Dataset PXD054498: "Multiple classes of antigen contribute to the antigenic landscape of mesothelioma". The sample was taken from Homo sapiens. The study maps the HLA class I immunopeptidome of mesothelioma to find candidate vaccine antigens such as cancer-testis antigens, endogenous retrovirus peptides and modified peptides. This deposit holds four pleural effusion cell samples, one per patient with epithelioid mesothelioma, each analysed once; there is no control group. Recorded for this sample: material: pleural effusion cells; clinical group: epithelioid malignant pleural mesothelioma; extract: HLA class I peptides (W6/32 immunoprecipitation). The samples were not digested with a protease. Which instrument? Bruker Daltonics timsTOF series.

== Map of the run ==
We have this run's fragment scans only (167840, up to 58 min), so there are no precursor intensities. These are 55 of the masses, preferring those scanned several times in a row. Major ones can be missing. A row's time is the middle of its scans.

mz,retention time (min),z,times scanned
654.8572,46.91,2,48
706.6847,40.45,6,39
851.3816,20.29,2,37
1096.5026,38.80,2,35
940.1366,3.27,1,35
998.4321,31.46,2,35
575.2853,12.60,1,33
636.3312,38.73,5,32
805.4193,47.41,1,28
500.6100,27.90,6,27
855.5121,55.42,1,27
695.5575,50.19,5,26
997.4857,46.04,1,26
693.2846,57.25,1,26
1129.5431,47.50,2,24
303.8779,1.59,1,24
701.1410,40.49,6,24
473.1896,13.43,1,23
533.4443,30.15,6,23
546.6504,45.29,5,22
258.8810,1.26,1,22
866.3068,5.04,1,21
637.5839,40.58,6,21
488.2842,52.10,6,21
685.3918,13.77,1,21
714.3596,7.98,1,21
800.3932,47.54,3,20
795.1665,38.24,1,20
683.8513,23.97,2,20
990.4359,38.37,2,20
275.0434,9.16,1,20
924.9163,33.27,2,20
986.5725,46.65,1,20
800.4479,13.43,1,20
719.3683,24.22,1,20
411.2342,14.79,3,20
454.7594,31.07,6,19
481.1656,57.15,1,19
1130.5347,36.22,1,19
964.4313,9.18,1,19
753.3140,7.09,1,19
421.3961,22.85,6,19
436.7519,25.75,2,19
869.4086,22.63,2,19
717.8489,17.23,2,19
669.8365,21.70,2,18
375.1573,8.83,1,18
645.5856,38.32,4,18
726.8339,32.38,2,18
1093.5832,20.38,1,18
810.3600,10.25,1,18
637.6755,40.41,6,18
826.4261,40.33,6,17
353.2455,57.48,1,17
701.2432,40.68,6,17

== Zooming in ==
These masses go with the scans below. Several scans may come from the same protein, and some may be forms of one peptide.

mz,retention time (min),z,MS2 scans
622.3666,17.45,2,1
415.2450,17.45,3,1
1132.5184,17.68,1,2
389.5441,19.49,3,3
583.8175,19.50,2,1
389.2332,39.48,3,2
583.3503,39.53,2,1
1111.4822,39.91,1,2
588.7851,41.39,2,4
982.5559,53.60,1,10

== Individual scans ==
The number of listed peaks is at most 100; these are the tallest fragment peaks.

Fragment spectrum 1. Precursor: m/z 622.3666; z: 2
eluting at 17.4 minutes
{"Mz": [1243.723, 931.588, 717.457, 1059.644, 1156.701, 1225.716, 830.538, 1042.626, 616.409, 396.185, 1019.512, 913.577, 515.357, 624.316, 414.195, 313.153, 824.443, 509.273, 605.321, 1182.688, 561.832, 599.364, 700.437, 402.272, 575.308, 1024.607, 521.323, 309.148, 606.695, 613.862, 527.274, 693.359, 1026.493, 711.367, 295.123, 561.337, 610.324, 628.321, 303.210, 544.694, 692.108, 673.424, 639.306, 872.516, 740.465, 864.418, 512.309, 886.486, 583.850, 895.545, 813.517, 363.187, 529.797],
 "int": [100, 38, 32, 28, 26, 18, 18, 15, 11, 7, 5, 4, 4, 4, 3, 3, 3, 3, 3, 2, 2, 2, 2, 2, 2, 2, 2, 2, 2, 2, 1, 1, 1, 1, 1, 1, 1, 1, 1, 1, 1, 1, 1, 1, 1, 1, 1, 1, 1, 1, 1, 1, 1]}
Ions assigned: y2 303.210, b3 313.153, b4-H2O 396.185, y3 402.272, b4 414.195, b5-H2O 509.273, y4 515.357, y9-H2O++ 521.323, b5 527.274, b6-H2O 610.324, precursor-NH3++ 613.862, y5 616.409, b6 628.321, y6-NH3 700.437, b7-H2O 711.367, y6 717.457, y7-NH3 813.517, b8-H2O 824.443, y7 830.538, y8-H2O 913.577, y8 931.588, y9-NH3 1042.626, y9 1059.644, y10 1156.701, precursor 1243.723
Likeliest peptide: SPQTLTTIVKR
Estimated probability: 0.99
From: Grancalcin (GCA, P28676)

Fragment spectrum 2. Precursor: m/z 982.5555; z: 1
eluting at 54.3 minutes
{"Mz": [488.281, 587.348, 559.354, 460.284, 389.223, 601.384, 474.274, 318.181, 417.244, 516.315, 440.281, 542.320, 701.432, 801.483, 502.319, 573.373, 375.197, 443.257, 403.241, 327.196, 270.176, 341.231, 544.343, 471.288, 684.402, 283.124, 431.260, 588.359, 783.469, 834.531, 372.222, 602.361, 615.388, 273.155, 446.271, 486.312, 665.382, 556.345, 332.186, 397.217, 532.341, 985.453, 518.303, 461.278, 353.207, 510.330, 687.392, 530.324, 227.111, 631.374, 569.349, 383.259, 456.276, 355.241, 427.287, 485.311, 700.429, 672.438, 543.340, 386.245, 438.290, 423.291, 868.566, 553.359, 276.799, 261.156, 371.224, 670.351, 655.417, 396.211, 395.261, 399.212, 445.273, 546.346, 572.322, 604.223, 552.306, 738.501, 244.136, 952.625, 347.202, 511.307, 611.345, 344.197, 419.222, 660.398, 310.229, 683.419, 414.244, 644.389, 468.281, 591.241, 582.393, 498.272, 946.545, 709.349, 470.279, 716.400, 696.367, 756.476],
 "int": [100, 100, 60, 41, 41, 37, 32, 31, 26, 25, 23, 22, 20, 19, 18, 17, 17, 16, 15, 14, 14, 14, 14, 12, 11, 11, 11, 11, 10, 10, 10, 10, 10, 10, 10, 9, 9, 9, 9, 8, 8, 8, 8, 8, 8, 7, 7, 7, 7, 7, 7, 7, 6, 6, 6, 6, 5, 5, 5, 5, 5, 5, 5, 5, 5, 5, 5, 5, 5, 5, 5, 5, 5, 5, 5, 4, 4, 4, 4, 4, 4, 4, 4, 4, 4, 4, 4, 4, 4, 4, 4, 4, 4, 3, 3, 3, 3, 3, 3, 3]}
Ions assigned: LGV internal 270.176, y2 283.124, b3 318.181, GVIT internal 371.224, LGVI internal 383.259, y3 396.211, FLGV internal 417.244, b4 431.260, a5 460.284, b5-H2O 470.279, b5 488.281, y5 552.306, a6 559.354, b6-H2O 569.349, b6 587.348, b6 isotope 588.359, y6 665.382, a7 672.438, b7 700.429, b8-H2O 783.469, b8 801.483
Likeliest peptide: VAFLGVITY
Estimated probability: 0.99
From: Platelet-activating factor receptor (PTAFR, P25105)

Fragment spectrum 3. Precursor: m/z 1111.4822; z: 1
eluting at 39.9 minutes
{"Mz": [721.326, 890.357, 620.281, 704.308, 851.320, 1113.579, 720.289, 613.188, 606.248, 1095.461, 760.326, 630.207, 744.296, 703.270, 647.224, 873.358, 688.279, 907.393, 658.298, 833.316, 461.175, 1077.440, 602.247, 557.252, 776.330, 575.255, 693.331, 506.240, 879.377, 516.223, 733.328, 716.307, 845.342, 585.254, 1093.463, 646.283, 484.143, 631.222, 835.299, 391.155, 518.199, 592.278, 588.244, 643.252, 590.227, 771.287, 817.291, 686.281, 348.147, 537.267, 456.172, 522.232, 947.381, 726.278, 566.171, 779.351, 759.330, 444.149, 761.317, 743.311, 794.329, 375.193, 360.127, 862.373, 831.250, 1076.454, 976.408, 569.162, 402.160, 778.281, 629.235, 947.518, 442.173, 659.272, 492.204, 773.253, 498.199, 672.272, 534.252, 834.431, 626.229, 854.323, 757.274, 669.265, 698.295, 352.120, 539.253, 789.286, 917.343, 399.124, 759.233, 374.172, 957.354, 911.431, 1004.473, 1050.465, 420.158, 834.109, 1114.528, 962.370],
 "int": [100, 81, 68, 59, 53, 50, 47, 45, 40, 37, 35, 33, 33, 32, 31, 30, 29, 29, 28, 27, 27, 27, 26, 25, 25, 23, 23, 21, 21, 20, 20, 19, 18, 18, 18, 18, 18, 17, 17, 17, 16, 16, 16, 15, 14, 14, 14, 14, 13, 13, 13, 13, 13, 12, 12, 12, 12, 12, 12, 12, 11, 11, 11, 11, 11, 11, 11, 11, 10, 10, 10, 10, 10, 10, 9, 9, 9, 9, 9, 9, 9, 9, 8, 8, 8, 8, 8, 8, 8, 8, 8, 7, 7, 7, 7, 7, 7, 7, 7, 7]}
Ions assigned: MNN internal 360.127, y3 391.155, NTGE internal 402.160, MNNT internal 461.175, y4 492.204, b4 506.240, y5-H2O 588.244, a5 592.278, y5 606.248, b5 620.281, a6 693.331, y6-NH3 703.270, b6-NH3 704.308, y6 720.289, b6 721.326, b7-NH3 761.317, y7-H2O 833.316, y7 851.320, b8-NH3 890.357, b8 907.393, y8-NH3 947.381, precursor-H2O 1093.463
Likeliest peptide: FIMNNTGEW
Estimated probability: 0.99
From: Bcl-2-related protein A1 (BCL2A1, Q16548)

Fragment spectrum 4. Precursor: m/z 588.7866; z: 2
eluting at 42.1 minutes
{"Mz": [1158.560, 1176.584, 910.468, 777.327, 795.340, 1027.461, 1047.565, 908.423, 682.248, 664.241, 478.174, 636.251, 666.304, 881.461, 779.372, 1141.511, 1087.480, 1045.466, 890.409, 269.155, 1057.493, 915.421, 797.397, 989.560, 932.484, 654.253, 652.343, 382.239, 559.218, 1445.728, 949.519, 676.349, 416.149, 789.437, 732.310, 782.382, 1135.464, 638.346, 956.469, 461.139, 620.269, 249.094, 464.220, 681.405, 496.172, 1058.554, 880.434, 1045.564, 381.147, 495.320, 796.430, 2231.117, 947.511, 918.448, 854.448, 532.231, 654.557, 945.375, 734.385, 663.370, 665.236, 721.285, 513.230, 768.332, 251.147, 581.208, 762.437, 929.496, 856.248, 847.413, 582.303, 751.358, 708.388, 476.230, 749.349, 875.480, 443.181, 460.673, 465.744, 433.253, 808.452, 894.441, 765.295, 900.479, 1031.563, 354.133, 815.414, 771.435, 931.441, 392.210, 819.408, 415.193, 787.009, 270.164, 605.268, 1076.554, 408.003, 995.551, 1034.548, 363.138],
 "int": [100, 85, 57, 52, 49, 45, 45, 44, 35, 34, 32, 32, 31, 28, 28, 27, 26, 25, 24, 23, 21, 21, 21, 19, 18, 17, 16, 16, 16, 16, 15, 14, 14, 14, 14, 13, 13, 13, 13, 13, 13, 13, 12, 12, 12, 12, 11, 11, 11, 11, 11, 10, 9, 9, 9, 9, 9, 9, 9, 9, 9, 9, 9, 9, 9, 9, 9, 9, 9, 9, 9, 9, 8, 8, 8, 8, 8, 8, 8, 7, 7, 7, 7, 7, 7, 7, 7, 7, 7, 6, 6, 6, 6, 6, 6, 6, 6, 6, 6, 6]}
Ions assigned: b2-H2O 249.094, y2-H2O 251.147, y2 269.155, b3-H2O 363.138, b3 381.147, y3 382.239, DWI internal 415.193, NDW internal 416.149, b4-H2O 478.174, y4 495.320, b4 496.172, a5 654.253, b5-H2O 664.241, b5-NH3 665.236, y5 681.405, b5 682.248, b6-H2O 777.327, b6 795.340, y6 796.430, b7-H2O 890.409, b7 908.423, y7 910.468, b8-H2O 1027.461, b8 1045.466
Likeliest peptide: EHNDWIIHL
Estimated probability: 0.99
From: Lipase maturation factor 1 (LMF1, Q96S06)

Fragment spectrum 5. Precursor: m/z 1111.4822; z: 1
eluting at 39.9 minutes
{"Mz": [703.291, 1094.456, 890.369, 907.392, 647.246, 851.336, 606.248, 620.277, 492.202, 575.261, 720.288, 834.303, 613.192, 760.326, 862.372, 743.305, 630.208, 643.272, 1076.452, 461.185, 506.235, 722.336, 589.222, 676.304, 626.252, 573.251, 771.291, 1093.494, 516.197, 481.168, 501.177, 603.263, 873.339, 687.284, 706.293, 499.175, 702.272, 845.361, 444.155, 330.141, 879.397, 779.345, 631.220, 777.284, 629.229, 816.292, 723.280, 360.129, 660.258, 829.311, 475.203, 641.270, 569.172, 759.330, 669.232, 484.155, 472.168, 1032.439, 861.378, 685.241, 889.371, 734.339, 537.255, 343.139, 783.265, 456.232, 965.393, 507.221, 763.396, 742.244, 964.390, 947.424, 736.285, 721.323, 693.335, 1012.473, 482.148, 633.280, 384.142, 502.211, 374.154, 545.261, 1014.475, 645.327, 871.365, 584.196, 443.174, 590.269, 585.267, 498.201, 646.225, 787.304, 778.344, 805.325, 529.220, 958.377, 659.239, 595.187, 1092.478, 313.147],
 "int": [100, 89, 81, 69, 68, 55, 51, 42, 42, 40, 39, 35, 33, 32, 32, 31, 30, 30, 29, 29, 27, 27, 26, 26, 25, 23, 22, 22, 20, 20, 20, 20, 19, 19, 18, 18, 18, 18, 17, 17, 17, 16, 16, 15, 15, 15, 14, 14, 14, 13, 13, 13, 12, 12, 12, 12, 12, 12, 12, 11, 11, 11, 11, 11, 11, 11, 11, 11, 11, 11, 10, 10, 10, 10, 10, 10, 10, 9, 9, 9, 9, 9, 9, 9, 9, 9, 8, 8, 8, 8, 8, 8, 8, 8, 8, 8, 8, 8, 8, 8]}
The same precursor as scan 3 and at about the same time. The peaks in common include that scan's b4, b5, b6, b8, y4, y5, y6 and y7.
Ions assigned: NNT internal 330.141, MNN internal 360.129, y4 492.202, b4 506.235, y5-NH3 589.222, b5-NH3 603.263, y5 606.248, b5 620.277, a6 693.335, y6-H2O 702.272, y6 720.288, b6 721.323, b7-H2O 760.326, b7 778.344, y7-NH3 834.303, y7 851.336, a8 879.397, b8-H2O 889.371, b8-NH3 890.369, b8 907.392, y8 964.390, y8 isotope 965.393, precursor-NH3 1094.456
Likeliest peptide: FIMNNTGEW
Estimated probability: 0.99
From: Bcl-2-related protein A1 (BCL2A1, Q16548)

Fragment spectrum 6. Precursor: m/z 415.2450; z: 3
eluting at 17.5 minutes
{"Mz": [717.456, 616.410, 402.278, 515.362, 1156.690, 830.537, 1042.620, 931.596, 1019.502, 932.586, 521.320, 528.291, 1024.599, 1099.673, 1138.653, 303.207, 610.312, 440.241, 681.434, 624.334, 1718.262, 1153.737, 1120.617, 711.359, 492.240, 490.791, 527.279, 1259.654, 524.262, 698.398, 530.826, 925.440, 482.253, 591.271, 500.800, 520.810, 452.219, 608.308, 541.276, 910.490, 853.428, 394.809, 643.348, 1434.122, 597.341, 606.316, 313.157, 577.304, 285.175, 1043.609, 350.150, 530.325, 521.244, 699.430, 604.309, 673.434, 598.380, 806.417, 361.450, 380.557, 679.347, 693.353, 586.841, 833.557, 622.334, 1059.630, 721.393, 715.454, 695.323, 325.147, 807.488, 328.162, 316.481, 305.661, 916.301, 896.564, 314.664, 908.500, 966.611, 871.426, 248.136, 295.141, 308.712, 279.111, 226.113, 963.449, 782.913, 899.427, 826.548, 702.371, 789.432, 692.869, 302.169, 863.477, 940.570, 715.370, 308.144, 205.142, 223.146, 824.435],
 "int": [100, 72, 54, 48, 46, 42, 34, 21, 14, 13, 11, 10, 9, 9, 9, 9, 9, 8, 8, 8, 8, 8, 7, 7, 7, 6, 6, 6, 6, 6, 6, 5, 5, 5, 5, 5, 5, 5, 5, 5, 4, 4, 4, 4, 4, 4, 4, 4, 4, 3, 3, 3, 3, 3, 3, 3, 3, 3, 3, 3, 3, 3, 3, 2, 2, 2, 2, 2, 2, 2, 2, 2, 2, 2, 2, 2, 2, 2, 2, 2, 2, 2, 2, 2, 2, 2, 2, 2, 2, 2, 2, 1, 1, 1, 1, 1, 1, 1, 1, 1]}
Same neutral mass as scan 1, at another charge and at about the same time. Shared peaks include scan 1's y3, y4, y5, y6, y7, y8, y9 and y10.
Ions assigned: PQ internal 226.113, b3-H2O 295.141, y2 303.207, y5++ 308.712, y3 402.278, PQTL internal 440.241, y4 515.362, y9-H2O++ 521.320, b5 527.279, y9++ 530.325, b6-H2O 610.312, y5 616.410, b7-H2O 711.359, y6 717.456, b8-H2O 824.435, y7 830.537, y8 931.596, y8 isotope 932.586, y9-NH3 1042.620, y9-NH3 isotope 1043.609, y9 1059.630, y10 1156.690
Likeliest peptide: SPQTLTTIVKR
Estimated probability: 0.99
From: Grancalcin (GCA, P28676)

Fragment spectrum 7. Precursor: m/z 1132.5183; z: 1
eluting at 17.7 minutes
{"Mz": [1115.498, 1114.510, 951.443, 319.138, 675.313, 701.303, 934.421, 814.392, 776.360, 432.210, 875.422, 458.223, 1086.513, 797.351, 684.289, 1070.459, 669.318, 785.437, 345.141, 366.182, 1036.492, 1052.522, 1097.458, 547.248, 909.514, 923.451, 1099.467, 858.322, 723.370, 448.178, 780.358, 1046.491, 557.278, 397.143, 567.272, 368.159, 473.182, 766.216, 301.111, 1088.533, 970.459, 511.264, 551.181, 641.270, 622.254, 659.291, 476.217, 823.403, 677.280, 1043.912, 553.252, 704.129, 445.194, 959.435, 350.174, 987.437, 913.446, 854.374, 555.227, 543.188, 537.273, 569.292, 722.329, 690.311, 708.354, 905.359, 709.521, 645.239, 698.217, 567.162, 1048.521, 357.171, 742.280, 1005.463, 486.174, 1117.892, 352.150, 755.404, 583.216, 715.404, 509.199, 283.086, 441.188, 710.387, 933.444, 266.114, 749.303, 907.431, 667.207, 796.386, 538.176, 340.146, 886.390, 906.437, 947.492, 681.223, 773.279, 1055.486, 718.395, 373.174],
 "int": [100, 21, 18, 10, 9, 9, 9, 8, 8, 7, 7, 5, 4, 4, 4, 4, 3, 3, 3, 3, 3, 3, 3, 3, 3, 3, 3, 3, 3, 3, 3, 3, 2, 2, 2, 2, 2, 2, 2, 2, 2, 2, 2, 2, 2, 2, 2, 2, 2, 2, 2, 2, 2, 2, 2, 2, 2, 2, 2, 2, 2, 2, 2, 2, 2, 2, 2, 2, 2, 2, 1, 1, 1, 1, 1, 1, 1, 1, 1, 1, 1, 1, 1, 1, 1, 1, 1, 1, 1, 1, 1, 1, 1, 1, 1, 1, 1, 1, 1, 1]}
Ions assigned: y2 319.138, TQD internal 345.141, b3 357.171, y3 432.210, b4-NH3 441.188, b4 458.223, y4 547.248, y5 675.313, b6-NH3 684.289, b6 701.303, y6 776.360, b7-H2O 796.386, b7-NH3 797.351, b7 814.392, y7 875.422, a8 923.451, b8-H2O 933.444, b8-NH3 934.421, b8 951.443, y8-NH3 987.437, precursor-H2O 1114.510, precursor-NH3 1115.498
Likeliest peptide: QEVTQDLHY
Estimated probability: 0.99
From: Septin-2 (SEPTIN2, Q15019)

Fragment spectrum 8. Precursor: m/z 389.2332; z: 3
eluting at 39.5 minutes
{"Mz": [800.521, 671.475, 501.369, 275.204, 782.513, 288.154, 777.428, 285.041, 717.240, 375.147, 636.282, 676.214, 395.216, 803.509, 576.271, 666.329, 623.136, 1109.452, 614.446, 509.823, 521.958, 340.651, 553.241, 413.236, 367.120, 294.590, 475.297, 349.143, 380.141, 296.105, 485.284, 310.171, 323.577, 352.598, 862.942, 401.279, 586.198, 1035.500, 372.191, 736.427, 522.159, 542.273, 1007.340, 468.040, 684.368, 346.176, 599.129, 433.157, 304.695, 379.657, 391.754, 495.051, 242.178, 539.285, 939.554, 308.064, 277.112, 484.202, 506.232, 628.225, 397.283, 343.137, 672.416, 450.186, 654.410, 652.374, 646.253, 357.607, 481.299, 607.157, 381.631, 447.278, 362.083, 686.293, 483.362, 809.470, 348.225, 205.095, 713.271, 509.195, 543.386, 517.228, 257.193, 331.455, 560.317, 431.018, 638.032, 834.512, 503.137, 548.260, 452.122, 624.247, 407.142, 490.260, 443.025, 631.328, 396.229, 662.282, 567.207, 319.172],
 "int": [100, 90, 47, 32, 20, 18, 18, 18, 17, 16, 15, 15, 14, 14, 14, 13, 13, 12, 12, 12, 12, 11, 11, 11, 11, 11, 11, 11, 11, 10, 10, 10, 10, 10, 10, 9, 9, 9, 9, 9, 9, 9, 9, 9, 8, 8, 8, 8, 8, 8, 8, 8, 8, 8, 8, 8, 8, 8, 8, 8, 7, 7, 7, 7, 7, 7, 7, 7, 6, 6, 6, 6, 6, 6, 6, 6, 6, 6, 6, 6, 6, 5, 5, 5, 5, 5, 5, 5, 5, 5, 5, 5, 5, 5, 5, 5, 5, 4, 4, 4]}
Ions assigned: y2-H2O 257.193, y2 275.204, y7-H2O++ 391.754, GILI internal 397.283, EGIL internal 413.236, y4-H2O 483.362, y4 501.369, y9++ 509.823, y5 614.446, y6 671.475, y7-H2O 782.513, y7 800.521
Likeliest peptide: FAFEGILIKK
Estimated probability: 0.99
From: Bcl-2-related protein A1 (BCL2A1, Q16548)

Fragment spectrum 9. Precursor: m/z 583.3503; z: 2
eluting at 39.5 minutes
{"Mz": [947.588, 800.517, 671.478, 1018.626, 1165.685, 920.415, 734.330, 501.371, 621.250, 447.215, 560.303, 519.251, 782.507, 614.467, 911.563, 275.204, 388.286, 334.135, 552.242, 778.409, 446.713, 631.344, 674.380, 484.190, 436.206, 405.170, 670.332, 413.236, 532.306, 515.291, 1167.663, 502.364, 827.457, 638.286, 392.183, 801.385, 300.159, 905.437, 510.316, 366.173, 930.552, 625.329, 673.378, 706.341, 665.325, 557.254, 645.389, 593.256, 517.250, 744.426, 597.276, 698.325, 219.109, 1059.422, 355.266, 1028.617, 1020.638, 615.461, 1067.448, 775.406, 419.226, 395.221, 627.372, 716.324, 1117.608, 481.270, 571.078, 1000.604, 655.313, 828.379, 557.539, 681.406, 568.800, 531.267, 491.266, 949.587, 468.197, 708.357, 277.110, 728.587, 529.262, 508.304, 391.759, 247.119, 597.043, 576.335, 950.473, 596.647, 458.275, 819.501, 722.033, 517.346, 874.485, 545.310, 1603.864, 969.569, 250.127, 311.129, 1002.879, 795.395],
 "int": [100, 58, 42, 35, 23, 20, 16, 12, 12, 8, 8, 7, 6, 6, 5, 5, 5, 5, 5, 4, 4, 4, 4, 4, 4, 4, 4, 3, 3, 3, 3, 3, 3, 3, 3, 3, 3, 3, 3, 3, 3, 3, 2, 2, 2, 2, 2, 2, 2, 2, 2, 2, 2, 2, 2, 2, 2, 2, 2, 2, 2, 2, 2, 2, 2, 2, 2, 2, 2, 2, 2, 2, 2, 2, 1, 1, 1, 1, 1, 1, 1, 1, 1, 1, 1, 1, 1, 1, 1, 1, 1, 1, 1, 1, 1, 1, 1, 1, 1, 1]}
Same neutral mass as scan 8, at another charge and at about the same time. Recurring here: scan 8's y2, y4, y6 and y7.
Ions assigned: b2 219.109, y2 275.204, EGI internal 300.159, FEG internal 334.135, LIK internal 355.266, b3 366.173, y3 388.286, y7-H2O++ 391.759, AFEG internal 405.170, EGIL internal 413.236, FEGI internal 447.215, y4 501.371, b5 552.242, y5 614.467, y5 isotope 615.461, b6 665.325, y6 671.478, b7 778.409, y7-H2O 782.507, y7 800.517, y8-NH3 930.552, y8 947.588, y9-H2O 1000.604, y9 1018.626, precursor 1165.685
Likeliest peptide: FAFEGILIKK
Estimated probability: 0.99
From: Bcl-2-related protein A1 (BCL2A1, Q16548)
Another precursor seems to contribute: M(ox)AQHHLWIL/2 at m/z 582.80, with b4 484.190, b5 621.250, y5 681.406, b6 734.330, b7 920.415

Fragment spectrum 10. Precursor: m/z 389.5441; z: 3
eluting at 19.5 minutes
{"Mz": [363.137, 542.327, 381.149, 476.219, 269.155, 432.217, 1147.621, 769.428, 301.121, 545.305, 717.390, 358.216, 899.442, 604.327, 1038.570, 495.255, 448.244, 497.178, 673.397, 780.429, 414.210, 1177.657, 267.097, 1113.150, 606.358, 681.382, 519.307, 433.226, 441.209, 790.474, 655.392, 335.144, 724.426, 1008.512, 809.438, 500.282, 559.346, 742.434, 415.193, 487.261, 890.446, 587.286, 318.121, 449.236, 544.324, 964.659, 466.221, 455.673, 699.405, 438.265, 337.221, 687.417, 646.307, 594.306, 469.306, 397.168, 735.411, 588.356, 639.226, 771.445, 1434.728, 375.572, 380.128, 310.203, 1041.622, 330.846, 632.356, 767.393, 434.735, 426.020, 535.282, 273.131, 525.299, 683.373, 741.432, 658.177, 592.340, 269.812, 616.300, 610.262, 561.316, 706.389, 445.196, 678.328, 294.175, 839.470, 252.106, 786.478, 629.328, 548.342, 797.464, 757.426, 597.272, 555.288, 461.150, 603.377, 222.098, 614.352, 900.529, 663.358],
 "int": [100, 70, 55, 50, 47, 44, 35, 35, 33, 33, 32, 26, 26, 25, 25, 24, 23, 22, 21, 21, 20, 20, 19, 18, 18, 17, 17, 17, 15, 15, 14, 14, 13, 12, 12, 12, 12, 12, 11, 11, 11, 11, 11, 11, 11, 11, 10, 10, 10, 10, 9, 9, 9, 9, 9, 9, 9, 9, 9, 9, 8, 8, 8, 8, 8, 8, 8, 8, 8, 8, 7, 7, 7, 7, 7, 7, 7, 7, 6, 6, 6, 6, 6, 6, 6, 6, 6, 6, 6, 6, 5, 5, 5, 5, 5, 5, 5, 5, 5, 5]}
Ions assigned: y2 269.155, b3-H2O 363.137, b3 381.149, y3-H2O 414.210, y3 432.217, y3 isotope 433.226, NIKI internal 469.306, b4-H2O 476.219, y8++ 519.307, y4 545.305, b5-H2O 604.327, y5 673.397, b6-H2O 717.390, b6 735.411, y6 786.478, y7 900.529
Likeliest peptide: EHNIKIYHL
Estimated probability: 0.99
From: Septin-2 (SEPTIN2, Q15019)

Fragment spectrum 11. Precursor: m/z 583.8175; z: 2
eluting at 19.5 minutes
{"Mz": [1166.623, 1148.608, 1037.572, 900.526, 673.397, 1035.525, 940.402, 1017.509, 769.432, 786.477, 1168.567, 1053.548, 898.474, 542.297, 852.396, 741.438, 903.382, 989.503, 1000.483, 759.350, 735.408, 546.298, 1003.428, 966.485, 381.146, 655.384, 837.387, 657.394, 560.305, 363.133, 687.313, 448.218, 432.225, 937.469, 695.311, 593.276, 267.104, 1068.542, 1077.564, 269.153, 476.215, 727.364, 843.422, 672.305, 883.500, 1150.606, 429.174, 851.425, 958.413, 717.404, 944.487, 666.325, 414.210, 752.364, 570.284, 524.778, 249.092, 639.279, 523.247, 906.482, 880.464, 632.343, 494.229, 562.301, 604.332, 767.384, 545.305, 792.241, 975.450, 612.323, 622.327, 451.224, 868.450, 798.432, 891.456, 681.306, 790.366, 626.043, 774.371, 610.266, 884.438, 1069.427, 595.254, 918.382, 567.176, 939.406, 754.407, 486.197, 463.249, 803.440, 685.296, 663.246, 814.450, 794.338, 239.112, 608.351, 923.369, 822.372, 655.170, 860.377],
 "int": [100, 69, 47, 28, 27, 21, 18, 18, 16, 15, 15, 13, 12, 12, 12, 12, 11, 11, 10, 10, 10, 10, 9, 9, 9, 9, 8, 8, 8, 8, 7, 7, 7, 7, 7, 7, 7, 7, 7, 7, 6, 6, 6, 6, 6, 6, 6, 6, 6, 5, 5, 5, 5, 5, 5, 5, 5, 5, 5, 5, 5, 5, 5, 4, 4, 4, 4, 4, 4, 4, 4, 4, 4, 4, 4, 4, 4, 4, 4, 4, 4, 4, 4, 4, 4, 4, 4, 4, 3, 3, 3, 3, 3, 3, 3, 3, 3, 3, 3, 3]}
Same neutral mass as scan 10, at another charge and at about the same time. Shared peaks include that scan's b3, b6, y2, y3, y4, y5, y6 and y7.
Ions assigned: a2 239.112, b2-H2O 249.092, b2 267.104, y2 269.153, b3-H2O 363.133, b3 381.146, y3-H2O 414.210, y3 432.225, b4-H2O 476.215, b4 494.229, KIYH internal 542.297, y4 545.305, b5 622.327, y5 673.397, b6-H2O 717.404, b6 735.408, y6-NH3 769.432, y6 786.477, b7-H2O 880.464, y7-NH3 883.500, b7 898.474, y7 900.526, b8-H2O 1017.509, b8 1035.525, y8 1037.572, precursor 1166.623
Likeliest peptide: EHNIKIYHL
Estimated probability: 0.99
From: Septin-2 (SEPTIN2, Q15019)

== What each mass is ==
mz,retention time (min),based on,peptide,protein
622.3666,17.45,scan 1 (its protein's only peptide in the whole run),SPQTLTTIVKR,GCA (rests on one peptide)
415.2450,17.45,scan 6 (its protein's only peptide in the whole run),SPQTLTTIVKR,GCA (rests on one peptide)
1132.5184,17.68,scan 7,QEVTQDLHY,SEPTIN2
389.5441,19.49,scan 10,EHNIKIYHL,SEPTIN2
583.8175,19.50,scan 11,EHNIKIYHL,SEPTIN2
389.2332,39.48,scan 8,FAFEGILIKK,BCL2A1
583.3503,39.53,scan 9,FAFEGILIKK,BCL2A1
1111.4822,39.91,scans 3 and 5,FIMNNTGEW,BCL2A1
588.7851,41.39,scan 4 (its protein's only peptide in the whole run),EHNDWIIHL,LMF1 (rests on one peptide)
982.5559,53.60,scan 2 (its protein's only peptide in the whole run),VAFLGVITY,PTAFR (rests on one peptide)

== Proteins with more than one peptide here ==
- Scans 3, 5, 8 and 9: 2 peptides of Bcl-2-related protein A1 (BCL2A1, Q16548). These scans cover residues 93-102 and 125-133 of its 175 residues.
- Scans 7, 10 and 11: 2 peptides of Septin-2 (SEPTIN2, Q15019). These scans cover residues 205-213 and 288-296 of its 361 residues.